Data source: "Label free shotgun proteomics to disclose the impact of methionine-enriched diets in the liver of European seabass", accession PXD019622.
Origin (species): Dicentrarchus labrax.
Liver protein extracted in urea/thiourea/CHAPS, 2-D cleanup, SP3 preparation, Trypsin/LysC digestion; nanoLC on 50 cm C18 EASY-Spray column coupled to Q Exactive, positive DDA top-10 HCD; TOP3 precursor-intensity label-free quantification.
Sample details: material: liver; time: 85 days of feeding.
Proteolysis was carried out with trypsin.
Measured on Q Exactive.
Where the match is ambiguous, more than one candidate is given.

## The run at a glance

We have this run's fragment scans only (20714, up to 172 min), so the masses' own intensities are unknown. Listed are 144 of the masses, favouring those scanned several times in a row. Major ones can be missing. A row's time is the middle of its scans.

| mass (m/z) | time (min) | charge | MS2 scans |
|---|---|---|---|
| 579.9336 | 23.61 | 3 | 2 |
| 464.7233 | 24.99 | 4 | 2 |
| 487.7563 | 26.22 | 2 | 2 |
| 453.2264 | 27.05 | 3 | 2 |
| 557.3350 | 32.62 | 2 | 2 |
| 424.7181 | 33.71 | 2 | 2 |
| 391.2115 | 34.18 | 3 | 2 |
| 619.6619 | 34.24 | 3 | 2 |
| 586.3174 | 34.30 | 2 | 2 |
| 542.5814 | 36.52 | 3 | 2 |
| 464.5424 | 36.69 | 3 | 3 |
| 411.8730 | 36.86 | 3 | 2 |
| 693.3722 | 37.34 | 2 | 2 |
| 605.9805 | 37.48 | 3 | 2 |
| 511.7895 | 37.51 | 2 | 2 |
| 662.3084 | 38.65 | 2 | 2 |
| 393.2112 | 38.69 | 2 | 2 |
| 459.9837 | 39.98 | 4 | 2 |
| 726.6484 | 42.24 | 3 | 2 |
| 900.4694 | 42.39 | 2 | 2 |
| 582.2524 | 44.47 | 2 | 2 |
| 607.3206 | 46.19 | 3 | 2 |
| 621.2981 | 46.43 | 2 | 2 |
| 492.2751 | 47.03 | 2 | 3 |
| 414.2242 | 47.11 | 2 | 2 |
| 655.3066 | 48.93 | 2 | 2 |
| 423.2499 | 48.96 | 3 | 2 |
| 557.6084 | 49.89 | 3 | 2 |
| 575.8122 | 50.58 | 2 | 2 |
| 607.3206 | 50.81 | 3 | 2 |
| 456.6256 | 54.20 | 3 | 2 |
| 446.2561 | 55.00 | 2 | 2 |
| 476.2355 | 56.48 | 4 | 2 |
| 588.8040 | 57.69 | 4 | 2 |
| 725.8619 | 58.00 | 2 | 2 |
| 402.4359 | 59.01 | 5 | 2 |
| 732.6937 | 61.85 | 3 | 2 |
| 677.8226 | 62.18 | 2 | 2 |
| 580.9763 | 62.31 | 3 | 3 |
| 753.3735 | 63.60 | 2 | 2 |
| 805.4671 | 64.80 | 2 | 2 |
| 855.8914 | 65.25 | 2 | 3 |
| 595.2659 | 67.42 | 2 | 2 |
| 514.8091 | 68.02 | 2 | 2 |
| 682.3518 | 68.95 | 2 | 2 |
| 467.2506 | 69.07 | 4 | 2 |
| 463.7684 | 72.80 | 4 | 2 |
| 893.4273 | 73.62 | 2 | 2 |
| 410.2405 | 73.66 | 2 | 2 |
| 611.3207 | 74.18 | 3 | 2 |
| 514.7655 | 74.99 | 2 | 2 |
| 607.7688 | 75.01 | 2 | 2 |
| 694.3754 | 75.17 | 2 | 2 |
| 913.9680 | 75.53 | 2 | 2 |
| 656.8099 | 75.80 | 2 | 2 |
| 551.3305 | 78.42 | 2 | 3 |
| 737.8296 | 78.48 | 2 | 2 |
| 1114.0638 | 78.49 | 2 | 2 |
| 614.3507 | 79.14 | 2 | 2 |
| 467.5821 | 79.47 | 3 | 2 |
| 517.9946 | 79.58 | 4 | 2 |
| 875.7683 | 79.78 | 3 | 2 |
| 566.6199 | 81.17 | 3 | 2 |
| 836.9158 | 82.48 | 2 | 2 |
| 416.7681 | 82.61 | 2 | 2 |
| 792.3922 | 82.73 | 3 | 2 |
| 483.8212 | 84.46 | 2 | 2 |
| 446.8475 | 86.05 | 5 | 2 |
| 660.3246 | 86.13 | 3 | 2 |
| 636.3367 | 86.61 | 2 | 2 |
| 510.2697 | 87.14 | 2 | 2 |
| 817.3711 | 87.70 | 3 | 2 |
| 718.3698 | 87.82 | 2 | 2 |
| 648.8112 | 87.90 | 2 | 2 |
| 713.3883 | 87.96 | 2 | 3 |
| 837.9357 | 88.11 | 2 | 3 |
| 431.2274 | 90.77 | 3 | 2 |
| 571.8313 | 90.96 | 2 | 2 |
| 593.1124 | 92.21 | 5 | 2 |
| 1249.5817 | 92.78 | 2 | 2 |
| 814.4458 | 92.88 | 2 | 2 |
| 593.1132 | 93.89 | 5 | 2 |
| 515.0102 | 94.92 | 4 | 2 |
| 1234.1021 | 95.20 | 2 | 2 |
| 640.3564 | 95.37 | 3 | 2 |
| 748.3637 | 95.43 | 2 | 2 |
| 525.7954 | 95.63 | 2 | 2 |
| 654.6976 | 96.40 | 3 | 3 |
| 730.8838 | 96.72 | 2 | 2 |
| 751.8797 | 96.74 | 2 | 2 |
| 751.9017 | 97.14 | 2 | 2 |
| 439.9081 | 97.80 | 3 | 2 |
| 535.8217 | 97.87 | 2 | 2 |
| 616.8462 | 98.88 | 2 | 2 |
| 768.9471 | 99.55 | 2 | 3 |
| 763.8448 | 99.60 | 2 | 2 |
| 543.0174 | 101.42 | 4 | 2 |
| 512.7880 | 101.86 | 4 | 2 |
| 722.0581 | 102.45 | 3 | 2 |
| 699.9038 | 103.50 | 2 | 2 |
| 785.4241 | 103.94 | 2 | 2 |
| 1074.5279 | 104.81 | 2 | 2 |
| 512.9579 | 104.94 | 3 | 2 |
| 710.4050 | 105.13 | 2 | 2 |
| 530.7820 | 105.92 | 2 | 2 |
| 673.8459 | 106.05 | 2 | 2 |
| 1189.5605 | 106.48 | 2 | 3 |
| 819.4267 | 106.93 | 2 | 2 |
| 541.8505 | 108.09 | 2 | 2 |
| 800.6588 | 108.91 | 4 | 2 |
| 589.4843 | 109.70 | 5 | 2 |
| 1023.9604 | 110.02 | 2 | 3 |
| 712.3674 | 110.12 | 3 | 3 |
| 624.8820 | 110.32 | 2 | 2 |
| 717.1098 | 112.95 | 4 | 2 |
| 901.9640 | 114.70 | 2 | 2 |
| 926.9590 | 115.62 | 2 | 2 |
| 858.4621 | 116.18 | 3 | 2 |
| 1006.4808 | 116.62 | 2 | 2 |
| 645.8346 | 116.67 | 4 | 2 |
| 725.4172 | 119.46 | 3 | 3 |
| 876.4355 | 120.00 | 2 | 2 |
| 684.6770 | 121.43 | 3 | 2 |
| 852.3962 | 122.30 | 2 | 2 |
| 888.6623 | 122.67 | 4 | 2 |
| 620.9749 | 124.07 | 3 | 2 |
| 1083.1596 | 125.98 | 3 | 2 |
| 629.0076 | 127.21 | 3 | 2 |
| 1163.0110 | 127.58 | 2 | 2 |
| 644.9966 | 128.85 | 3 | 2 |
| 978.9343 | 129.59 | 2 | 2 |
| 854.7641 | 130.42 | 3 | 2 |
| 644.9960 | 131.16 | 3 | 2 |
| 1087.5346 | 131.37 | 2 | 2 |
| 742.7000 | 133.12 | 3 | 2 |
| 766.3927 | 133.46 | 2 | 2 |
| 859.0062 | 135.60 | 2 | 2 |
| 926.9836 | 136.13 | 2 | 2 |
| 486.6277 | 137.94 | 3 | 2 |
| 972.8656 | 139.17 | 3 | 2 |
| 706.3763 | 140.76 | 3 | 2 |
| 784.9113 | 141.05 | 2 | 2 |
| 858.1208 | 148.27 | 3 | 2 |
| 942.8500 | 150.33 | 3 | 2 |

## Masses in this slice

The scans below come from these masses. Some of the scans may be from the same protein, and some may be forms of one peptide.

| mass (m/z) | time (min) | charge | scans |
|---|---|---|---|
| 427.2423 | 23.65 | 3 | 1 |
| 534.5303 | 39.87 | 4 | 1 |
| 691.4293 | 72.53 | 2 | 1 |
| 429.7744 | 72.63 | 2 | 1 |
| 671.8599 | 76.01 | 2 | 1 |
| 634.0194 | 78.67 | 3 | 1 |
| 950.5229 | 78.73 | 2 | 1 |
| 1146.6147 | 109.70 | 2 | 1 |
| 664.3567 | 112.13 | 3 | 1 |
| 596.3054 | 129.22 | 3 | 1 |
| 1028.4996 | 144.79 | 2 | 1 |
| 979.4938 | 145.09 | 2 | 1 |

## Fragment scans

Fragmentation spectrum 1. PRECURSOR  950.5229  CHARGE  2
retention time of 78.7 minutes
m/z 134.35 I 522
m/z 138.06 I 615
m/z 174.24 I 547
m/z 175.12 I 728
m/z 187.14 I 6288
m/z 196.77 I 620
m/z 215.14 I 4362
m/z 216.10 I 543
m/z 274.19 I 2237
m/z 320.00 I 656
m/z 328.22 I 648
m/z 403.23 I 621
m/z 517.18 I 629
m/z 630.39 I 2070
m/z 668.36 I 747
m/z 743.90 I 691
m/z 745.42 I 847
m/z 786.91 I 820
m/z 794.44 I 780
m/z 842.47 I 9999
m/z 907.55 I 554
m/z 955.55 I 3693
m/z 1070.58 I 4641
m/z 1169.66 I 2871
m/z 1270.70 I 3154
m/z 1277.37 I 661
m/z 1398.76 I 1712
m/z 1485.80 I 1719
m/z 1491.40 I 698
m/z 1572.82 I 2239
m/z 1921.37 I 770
Assignments: 175.12 y1; 274.19 y2; 403.23 y3; 630.39 y5; 745.42 y6; 842.47 y7; 955.55 y8; 1070.58 y9; 1169.66 y10; 1270.70 y11; 1485.80 y13; 1572.82 y14; 786.91 y14 2+; 215.14 b2; 328.22 b3; 1398.76 b13; 187.14 a2; 216.10 internal-SQ; 668.36 internal-PDKVEV
Best match: TILSSQTVDIPDKVEVR
ID confidence: high
From: Large ribosomal subunit protein uL6 (rpl9, A0A8C4IW25)

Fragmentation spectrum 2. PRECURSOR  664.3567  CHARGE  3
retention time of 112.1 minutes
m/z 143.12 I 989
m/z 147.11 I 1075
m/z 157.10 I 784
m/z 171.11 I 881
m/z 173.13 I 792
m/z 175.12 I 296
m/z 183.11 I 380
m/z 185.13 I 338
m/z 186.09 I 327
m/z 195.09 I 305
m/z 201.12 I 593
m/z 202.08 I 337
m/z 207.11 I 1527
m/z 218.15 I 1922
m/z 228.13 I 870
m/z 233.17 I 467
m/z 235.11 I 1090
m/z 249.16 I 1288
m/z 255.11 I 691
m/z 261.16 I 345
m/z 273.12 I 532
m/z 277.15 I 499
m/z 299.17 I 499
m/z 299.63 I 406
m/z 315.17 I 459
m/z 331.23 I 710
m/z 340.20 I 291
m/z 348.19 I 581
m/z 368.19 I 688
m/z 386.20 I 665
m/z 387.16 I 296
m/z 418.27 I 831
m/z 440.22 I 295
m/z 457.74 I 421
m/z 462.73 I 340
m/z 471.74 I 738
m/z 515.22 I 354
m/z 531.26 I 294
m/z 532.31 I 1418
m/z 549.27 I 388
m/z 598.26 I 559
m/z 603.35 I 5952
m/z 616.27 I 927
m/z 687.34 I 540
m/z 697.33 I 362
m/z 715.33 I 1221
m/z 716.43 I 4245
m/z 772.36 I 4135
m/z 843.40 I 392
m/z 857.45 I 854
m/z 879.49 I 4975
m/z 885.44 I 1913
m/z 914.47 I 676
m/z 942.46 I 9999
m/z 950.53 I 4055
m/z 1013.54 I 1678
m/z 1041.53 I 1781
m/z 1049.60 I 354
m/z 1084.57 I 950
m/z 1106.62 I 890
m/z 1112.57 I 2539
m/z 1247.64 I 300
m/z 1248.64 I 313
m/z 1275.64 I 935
Assignments: 147.11 y1; 218.15 y2; 331.23 y3; 418.27 y4; 532.31 y5; 603.35 y6; 716.43 y7; 879.49 y8; 950.53 y9; 1049.60 y10; 1106.62 y11; 387.16 b3; 515.22 b4; 616.27 b5; 715.33 b6; 772.36 b7; 885.44 b8; 942.46 b9; 471.74 b9 2+; 1041.53 b10; 1112.57 b11; 1275.64 b12; 201.12 y2-NH3; 255.11 b2-NH3; 598.26 b5-H2O; 299.63 b5-H2O 2+; 697.33 b6-H2O; 462.73 b9-H2O 2+; 914.47 b18-NH3 2+; 687.34 a6; 857.45 a8; 1013.54 a10; 1084.57 a11; 1247.64 a12; 143.12 internal-GL-CO; 157.10 internal-VG; 171.11 internal-GL; 185.13 internal-IA; 186.09 internal-AN; 202.08 internal-NS; 207.11 internal-AY-CO; 228.13 internal-GLG; 235.11 internal-AY; 249.16 internal-YI-CO; 273.12 internal-ANS; 277.15 internal-YI; 299.17 internal-IAN; 315.17 internal-NSI; 348.19 internal-AYI; 386.20 internal-QTVG; 1248.64 a12 M+1
Best match: DRDQTVGLGVAYIANSIAK
ID confidence: high
From: Gelsolin (gsna, A0A8C4GNV4)

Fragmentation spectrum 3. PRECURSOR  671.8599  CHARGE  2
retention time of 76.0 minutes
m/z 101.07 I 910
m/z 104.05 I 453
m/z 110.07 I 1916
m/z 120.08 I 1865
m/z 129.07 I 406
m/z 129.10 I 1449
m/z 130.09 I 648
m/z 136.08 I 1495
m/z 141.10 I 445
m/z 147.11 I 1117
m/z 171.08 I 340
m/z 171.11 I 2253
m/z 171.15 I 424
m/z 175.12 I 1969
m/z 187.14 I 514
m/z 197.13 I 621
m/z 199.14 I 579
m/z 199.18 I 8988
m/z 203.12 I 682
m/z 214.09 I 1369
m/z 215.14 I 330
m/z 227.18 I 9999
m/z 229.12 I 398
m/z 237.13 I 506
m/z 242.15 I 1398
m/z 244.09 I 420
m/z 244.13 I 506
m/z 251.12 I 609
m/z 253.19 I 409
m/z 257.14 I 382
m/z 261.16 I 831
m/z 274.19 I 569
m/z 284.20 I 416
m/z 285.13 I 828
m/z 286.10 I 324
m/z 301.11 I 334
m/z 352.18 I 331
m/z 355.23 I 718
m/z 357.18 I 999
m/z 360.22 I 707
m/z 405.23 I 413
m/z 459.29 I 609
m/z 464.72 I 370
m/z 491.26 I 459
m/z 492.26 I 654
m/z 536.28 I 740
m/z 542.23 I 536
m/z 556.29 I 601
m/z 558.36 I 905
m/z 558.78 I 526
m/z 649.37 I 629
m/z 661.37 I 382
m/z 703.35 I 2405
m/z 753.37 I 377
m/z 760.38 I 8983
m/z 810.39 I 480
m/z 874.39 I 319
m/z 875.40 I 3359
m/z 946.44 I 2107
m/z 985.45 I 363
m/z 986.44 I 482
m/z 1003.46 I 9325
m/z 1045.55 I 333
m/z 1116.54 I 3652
Assignments: 175.12 y1; 274.19 y2; 405.23 y3; 492.26 y4; 703.35 y6; 352.18 y6 2+; 760.38 y7; 875.40 y8; 946.44 y9; 1003.46 y10; 1116.54 y11; 558.78 y11 2+; 227.18 b2; 464.72 y9-H2O 2+; 985.45 y10-H2O; 986.44 y10-NH3; 199.18 a2; 101.07 internal-GA-CO; 129.07 internal-GA; 171.11 internal-IG; 242.15 internal-IGA; 244.09 internal-GAD; 284.20 internal-LIG; 301.11 internal-GADG; 355.23 internal-LIGA; 357.18 internal-IGAD; 104.05 immonium M
Best match: LLIGADGPNSMVR
ID confidence: high
From: Ubiquinone biosynthesis monooxygenase COQ6, mitochondrial (COQ6, A0A8C4F4T4)
Probably mixed in: HFEQYGTLTDC(+57.02)VVVVNK (3+), giving 147.11 y1; 261.16 y2; 285.13 b2; 360.22 y3; 459.29 y4; 542.23 b4; 558.36 y5

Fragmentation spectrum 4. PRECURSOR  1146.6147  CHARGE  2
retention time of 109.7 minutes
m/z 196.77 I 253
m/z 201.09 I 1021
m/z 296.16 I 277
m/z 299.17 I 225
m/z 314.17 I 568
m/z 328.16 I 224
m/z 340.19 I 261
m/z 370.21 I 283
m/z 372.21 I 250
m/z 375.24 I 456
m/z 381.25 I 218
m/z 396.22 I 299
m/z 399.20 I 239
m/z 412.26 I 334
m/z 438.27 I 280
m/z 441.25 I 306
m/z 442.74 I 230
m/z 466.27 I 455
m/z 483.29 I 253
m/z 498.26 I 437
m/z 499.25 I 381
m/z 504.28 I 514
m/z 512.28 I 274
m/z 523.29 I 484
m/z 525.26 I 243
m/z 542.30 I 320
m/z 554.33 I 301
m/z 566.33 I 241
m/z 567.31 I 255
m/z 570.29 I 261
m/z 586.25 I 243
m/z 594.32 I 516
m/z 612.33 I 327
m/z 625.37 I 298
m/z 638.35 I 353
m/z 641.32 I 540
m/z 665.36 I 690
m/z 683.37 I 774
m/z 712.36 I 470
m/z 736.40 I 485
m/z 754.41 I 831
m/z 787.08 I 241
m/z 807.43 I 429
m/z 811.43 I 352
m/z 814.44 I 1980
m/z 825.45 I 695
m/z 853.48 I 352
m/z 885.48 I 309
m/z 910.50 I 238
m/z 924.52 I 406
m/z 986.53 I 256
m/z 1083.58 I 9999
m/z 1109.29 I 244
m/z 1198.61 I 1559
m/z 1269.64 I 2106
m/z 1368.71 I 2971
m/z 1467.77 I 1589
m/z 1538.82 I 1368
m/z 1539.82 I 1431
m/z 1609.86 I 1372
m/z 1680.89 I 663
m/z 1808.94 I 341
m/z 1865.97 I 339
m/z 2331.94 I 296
Assignments: 375.24 y3; 504.28 y4; 814.44 y7; 885.48 y8; 986.53 y9; 1083.58 y10; 1198.61 y11; 1269.64 y12; 1368.71 y13; 1467.77 y14; 1538.82 y15; 1609.86 y16; 1680.89 y17; 1808.94 y19; 1865.97 y20; 201.09 b2; 314.17 b3; 612.33 b7; 683.37 b8; 754.41 b9; 825.45 b10; 924.52 b11; 296.16 b3-H2O; 466.27 b5-H2O; 523.29 b6-H2O; 594.32 b7-H2O; 665.36 b8-H2O; 736.40 b9-H2O; 807.43 b10-H2O; 299.17 internal-LGGA; 1539.82 y15 M+1
Best match: EALLGGAAAAVVADPTAPNVEVTR
ID confidence: high
From: Rho GDP-dissociation inhibitor 1 (arhgdia, A0A8C4IQL6)

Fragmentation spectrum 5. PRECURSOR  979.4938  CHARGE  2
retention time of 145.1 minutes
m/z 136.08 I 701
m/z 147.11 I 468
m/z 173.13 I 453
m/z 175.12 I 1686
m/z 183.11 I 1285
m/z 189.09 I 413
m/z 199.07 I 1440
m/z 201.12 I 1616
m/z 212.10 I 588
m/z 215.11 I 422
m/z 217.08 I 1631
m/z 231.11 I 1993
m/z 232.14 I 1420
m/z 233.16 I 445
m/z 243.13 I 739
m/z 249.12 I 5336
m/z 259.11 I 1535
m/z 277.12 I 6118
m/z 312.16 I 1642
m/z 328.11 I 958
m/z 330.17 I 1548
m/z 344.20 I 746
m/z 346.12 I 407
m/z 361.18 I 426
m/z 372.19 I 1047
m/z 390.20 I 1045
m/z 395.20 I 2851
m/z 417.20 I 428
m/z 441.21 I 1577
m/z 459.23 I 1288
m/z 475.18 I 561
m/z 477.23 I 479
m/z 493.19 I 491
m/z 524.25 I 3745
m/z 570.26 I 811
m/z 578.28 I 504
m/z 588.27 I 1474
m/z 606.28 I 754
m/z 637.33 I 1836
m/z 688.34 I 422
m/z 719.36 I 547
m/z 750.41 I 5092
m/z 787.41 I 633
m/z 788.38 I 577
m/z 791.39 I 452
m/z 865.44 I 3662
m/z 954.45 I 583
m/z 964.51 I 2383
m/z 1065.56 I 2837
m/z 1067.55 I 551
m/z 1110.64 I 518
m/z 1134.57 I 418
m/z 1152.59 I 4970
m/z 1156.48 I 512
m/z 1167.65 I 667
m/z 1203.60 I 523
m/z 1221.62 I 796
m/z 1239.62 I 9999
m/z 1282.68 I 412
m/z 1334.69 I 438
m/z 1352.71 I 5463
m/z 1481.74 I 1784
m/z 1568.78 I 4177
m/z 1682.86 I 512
Assignments: 175.12 y1; 232.14 y2; 395.20 y3; 524.25 y4; 637.33 y5; 750.41 y6; 865.44 y7; 964.51 y8; 1065.56 y9; 1152.59 y10; 1239.62 y11; 1352.71 y12; 1481.74 y13; 1568.78 y14; 277.12 b2; 390.20 b3; 477.23 b4; 606.28 b5; 719.36 b6; 215.11 y2-NH3; 1134.57 y10-H2O; 1221.62 y11-H2O; 1334.69 y12-H2O; 259.11 b2-H2O; 372.19 b3-H2O; 459.23 b4-H2O; 588.27 b5-H2O; 788.38 b7-H2O; 249.12 a2; 578.28 a5; 173.13 internal-IS-CO; 183.11 internal-IS-H2O; 189.09 internal-ST; 199.07 internal-SE-H2O; 201.12 internal-IS; 217.08 internal-SE; 243.13 internal-EL; 312.16 internal-ISE-H2O; 330.17 internal-ISE; 417.20 internal-SELS; 136.08 immonium Y
Best match: EFISELSSTVDLIEYGR
ID confidence: high
From: Perilipin (plin2, A0A8C4I1R3)

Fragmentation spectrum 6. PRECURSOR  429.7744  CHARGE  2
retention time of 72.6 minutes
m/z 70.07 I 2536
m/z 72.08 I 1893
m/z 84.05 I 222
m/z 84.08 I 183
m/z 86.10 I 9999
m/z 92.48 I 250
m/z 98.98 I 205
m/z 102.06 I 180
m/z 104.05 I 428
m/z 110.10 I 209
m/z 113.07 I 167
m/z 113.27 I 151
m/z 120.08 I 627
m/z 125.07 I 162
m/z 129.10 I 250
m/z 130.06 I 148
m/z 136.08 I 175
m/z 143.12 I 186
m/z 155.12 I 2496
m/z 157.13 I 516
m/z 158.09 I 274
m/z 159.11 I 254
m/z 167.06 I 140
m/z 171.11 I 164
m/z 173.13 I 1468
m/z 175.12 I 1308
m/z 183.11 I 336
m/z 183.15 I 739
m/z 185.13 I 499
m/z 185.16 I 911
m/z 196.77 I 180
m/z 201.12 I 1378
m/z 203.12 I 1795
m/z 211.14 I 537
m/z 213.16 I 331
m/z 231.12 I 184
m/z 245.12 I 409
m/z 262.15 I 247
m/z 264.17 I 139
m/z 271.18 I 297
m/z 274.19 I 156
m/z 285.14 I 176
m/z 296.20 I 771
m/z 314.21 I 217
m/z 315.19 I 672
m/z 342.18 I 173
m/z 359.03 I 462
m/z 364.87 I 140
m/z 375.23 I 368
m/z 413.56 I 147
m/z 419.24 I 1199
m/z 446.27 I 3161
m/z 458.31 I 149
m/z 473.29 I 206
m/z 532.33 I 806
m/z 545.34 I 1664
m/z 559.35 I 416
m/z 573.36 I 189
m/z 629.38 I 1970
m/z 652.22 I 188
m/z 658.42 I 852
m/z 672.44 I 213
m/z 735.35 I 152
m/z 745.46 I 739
Assignments: 175.12 y1; 262.15 y2; 375.23 y3; 446.27 y4; 545.34 y5; 658.42 y6; 745.46 y7; 201.12 b2; 314.21 b3; 158.09 y1-NH3; 245.12 y2-NH3; 264.17 y5-H2O 2+; 183.11 b2-H2O; 296.20 b3-H2O; 173.13 a2; 143.12 internal-VA-CO; 157.13 internal-AL-CO; 171.11 internal-VA; 185.13 internal-AL; 185.16 internal-LV-CO; 213.16 internal-LV; 72.08 immonium V; 86.10 immonium L/I
Best match: LSLVALSR
ID confidence: high
From: J domain-containing protein (LOC127369371, A0A8P4K5E8)

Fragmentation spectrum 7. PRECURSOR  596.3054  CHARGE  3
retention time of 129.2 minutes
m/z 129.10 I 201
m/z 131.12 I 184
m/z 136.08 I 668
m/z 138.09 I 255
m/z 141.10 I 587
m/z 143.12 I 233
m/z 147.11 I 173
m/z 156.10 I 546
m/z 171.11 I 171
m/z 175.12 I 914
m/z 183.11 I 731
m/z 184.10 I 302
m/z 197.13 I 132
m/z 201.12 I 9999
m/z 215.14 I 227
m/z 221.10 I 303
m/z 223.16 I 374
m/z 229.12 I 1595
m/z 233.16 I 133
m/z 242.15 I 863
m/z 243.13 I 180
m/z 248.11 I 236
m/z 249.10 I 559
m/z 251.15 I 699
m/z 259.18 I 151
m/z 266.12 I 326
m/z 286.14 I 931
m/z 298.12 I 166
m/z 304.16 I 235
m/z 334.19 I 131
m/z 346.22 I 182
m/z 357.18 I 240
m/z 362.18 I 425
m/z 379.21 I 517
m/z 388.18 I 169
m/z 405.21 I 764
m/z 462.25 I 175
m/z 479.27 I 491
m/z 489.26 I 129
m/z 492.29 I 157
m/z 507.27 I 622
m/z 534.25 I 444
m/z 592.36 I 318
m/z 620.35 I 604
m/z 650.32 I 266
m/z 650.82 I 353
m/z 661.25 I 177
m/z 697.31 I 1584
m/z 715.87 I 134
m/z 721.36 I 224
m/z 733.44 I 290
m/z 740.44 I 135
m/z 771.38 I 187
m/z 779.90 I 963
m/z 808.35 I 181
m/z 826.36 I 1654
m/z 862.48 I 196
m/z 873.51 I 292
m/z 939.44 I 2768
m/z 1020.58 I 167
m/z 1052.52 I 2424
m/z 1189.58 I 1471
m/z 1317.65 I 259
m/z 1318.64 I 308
Assignments: 175.12 y1; 304.16 y2; 405.21 y3; 534.25 y4; 697.31 y5; 826.36 y6; 939.44 y7; 1052.52 y8; 1189.58 y9; 1317.65 y10; 715.87 y11 2+; 779.90 y13 2+; 229.12 b2; 286.14 b3; 357.18 b4; 388.18 y3-NH3; 808.35 y6-H2O; 650.32 y10-H2O 2+; 650.82 y10-NH3 2+; 771.38 y13-NH3 2+; 201.12 a2; 143.12 internal-LG-CO; 171.11 internal-LG; 215.14 internal-LE-CO; 223.16 internal-HL-CO; 242.15 internal-IQ; 243.13 internal-LE; 251.15 internal-HL; 266.12 internal-QH; 379.21 internal-IQH; 492.29 internal-IQHL; 136.08 immonium Y; 1318.64 y10 M+1
Best match: DLGAIQHLLEYETER
ID confidence: high
From: Ubiquinone biosynthesis monooxygenase COQ6, mitochondrial (COQ6, A0A8C4F4T4)

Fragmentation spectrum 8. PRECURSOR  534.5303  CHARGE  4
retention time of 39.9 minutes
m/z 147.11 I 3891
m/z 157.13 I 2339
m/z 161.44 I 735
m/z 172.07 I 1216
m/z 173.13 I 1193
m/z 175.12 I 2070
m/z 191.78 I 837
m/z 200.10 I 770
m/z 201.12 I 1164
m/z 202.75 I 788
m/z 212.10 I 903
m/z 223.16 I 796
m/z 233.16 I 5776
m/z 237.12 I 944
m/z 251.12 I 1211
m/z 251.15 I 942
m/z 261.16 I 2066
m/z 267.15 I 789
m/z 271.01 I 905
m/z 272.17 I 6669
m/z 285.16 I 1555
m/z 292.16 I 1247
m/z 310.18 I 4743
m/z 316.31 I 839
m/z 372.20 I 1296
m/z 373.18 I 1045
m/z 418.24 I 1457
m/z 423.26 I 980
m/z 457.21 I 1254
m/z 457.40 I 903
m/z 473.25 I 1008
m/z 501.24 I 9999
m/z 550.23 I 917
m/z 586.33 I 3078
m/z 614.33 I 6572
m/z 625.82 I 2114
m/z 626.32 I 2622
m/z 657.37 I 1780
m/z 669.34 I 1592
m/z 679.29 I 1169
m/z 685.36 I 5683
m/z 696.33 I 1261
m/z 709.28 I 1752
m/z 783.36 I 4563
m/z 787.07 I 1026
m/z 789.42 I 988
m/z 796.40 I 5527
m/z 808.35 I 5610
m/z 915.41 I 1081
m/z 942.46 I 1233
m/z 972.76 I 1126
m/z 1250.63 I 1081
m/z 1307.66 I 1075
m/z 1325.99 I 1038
Assignments: no assignments
Best match: unidentified

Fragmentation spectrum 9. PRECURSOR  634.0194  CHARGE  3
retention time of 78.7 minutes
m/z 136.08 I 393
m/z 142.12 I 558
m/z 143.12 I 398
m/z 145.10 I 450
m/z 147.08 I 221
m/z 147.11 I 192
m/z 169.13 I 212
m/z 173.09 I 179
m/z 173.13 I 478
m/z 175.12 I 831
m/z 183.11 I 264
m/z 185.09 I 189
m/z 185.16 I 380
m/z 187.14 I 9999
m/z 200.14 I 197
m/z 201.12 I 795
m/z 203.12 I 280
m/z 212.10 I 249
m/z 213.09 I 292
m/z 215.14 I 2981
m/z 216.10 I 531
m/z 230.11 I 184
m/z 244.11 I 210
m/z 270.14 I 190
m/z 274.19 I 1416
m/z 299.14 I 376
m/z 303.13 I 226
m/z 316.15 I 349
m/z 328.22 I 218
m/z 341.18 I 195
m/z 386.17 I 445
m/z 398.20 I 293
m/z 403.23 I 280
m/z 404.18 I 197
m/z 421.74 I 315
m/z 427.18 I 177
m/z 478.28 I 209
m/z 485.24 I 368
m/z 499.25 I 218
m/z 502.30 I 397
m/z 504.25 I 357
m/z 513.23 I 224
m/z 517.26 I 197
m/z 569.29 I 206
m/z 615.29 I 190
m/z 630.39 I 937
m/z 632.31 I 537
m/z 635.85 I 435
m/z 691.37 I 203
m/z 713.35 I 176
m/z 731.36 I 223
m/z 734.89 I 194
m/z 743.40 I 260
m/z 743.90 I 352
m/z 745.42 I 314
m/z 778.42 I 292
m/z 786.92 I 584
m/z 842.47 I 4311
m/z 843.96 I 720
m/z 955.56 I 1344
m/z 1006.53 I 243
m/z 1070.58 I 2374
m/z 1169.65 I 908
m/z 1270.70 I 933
The same neutral mass as scan 1, in a different charge state and at about the same time. The peaks in common include scan 1's y5, y6, y7, y8, y9, y10, y11 and y14 2+.
Assignments: 175.12 y1; 274.19 y2; 403.23 y3; 502.30 y4; 630.39 y5; 745.42 y6; 842.47 y7; 421.74 y7 2+; 955.56 y8; 478.28 y8 2+; 1070.58 y9; 1169.65 y10; 1270.70 y11; 635.85 y11 2+; 743.40 y13 2+; 786.92 y14 2+; 215.14 b2; 328.22 b3; 691.37 b13-NH3 2+; 187.14 a2; 173.13 internal-LS-CO; 183.11 internal-LS-H2O; 185.09 internal-PD-CO; 201.12 internal-LS; 212.10 internal-QT-H2O; 213.09 internal-PD; 216.10 internal-SQ; 230.11 internal-QT; 303.13 internal-SSQ; 316.15 internal-TVD; 341.18 internal-PDK; 404.18 internal-SSQT; 569.29 internal-PDKVE; 743.90 y13 2+ M+1
Best match: TILSSQTVDIPDKVEVR
ID confidence: high
From: Large ribosomal subunit protein uL6 (rpl9, A0A8C4IW25)

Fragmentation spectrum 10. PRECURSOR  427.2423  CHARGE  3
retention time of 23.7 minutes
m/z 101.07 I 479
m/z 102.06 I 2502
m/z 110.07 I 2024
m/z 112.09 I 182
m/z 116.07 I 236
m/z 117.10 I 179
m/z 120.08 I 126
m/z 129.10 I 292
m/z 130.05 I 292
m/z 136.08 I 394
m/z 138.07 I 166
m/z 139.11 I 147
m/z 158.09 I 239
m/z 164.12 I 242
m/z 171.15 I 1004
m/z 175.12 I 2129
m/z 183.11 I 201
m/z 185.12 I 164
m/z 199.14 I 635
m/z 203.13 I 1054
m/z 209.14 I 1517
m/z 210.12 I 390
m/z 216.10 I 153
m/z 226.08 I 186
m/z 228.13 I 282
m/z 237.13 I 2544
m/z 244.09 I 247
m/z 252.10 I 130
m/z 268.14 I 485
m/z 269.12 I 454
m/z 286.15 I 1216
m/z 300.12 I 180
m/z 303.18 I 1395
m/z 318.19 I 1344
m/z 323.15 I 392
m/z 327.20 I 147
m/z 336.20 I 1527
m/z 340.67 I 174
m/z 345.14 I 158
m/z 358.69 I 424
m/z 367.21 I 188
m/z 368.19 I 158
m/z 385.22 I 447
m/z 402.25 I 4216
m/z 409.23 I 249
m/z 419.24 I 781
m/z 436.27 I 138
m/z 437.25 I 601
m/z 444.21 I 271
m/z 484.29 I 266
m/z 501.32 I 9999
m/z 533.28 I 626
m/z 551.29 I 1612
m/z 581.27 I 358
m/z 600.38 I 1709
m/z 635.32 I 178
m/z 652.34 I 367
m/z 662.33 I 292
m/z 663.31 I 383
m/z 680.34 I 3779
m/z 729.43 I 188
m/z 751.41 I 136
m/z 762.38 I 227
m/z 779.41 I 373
Assignments: 175.12 y1; 303.18 y2; 402.25 y3; 501.32 y4; 600.38 y5; 729.43 y6; 237.13 b2; 336.20 b3; 437.25 b4; 551.29 b5; 680.34 b6; 340.67 b6 2+; 779.41 b7; 158.09 y1-NH3; 286.15 y2-NH3; 385.22 y3-NH3; 484.29 y4-NH3; 318.19 b3-H2O; 419.24 b4-H2O; 210.12 b4-H2O 2+; 533.28 b5-H2O; 662.33 b6-H2O; 663.31 b6-NH3; 762.38 b7-NH3; 209.14 a2; 652.34 a6; 751.41 a7; 171.15 internal-VV-CO; 199.14 internal-VV; 216.10 internal-TN; 226.08 internal-NE-H2O; 228.13 internal-VQ; 244.09 internal-NE; 327.20 internal-VVQ; 345.14 internal-TNE; 444.21 internal-VTNE; 101.07 immonium Q; 102.06 immonium E; 110.07 immonium H; 112.09 immonium R-NH3
Best match: HVVTNEVVVQR
ID confidence: high
From: Gelsolin (gsna, A0A8C4GNV4)

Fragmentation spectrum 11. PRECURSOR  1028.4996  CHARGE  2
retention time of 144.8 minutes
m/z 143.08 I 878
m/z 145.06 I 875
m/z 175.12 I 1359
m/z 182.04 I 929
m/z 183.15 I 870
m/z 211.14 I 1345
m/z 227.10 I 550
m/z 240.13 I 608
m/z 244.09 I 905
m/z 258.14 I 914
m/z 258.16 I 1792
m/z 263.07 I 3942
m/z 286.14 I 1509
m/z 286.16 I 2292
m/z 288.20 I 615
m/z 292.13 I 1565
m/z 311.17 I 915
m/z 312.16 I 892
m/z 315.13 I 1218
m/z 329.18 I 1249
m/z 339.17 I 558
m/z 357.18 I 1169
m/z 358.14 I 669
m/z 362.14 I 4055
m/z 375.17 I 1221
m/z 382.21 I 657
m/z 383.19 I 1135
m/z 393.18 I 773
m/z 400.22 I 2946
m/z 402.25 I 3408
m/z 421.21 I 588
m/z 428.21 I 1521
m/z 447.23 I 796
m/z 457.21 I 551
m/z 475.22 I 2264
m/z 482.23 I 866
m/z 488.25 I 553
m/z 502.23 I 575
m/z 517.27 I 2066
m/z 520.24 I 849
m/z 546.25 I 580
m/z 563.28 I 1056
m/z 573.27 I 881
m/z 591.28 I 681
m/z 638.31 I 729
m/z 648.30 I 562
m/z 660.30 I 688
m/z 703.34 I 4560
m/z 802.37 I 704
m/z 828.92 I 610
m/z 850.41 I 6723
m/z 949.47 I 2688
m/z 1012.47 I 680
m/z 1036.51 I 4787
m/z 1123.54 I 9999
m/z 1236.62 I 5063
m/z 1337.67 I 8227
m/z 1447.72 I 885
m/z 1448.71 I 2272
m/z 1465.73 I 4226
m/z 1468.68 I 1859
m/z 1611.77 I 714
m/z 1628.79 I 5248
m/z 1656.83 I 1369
Assignments: 175.12 y1; 288.20 y2; 402.25 y3; 517.27 y4; 703.34 y6; 850.41 y7; 949.47 y8; 1036.51 y9; 1123.54 y10; 1236.62 y11; 1337.67 y12; 1465.73 y13; 1628.79 y14; 143.08 b2; 315.13 b4; 428.21 b5; 591.28 b6; 1447.72 y13-H2O; 1448.71 y13-NH3; 1611.77 y14-NH3; 573.27 b6-H2O; 802.37 b8-H2O; 400.22 a5; 563.28 a6; 244.09 internal-AN(+0.98)G; 286.14 internal-N(+0.98)GI; 292.13 internal-YQ; 357.18 internal-AN(+0.98)GI; 375.17 internal-YQT-H2O; 393.18 internal-YQT; 421.21 internal-SSVF
Best match: AAN(+0.98)GIYQTLSSVFGEDNIR
ID confidence: high
From: BRI3-binding protein (bri3bp, A0A8C4GU39)

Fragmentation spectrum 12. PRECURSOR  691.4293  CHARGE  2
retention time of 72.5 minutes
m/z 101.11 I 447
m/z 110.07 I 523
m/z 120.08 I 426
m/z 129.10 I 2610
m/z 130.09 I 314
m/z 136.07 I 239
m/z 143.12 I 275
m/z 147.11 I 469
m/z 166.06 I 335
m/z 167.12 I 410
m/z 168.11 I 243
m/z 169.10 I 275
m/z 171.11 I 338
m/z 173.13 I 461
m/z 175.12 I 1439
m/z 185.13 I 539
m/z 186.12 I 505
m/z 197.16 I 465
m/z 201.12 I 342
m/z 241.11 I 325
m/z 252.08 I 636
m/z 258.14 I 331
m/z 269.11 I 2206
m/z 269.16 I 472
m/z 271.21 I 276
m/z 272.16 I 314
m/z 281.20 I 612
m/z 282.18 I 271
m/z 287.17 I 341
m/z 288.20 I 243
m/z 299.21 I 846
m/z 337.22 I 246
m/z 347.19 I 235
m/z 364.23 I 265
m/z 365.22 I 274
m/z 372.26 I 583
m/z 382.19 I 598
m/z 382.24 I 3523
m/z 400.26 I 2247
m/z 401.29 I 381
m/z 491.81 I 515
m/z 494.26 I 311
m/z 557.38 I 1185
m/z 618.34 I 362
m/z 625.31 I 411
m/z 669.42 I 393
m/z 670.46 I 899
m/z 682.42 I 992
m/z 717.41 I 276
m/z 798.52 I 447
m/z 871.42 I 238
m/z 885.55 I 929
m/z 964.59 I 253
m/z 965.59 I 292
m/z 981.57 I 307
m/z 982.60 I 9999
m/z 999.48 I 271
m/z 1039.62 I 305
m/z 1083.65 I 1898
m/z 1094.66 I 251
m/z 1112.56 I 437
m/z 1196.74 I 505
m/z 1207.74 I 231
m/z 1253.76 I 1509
Assignments: no assignments
Best match: unknown

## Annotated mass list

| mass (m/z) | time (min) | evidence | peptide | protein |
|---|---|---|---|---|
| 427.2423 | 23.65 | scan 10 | HVVTNEVVVQR | gsna |
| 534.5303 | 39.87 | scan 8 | no label | - |
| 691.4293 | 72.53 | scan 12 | no label | - |
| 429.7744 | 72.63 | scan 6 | LSLVALSR | J domain-containing protein (A0A8P4K5E8) |
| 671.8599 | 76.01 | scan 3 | LLIGADGPNSMVR | COQ6 |
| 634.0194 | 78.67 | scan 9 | TILSSQTVDIPDKVEVR | rpl9 |
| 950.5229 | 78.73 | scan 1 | TILSSQTVDIPDKVEVR | rpl9 |
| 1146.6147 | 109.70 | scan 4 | EALLGGAAAAVVADPTAPNVEVTR | arhgdia |
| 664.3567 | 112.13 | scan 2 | DRDQTVGLGVAYIANSIAK | gsna |
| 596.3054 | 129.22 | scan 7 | DLGAIQHLLEYETER | COQ6 |
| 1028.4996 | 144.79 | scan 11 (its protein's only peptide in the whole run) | AAN(+0.98)GIYQTLSSVFGEDNIR | bri3bp (rests on one peptide) |
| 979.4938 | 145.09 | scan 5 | EFISELSSTVDLIEYGR | plin2 |

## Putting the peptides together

- Scans 2 and 10: 2 peptides of Gelsolin (gsna, A0A8C4GNV4). These scans cover residues 127-137 and 347-365 of its 739 residues.
- Scans 3 and 7: 2 peptides of Ubiquinone biosynthesis monooxygenase COQ6, mitochondrial (COQ6, A0A8C4F4T4). These scans cover residues 217-229 and 416-430 of its 482 residues.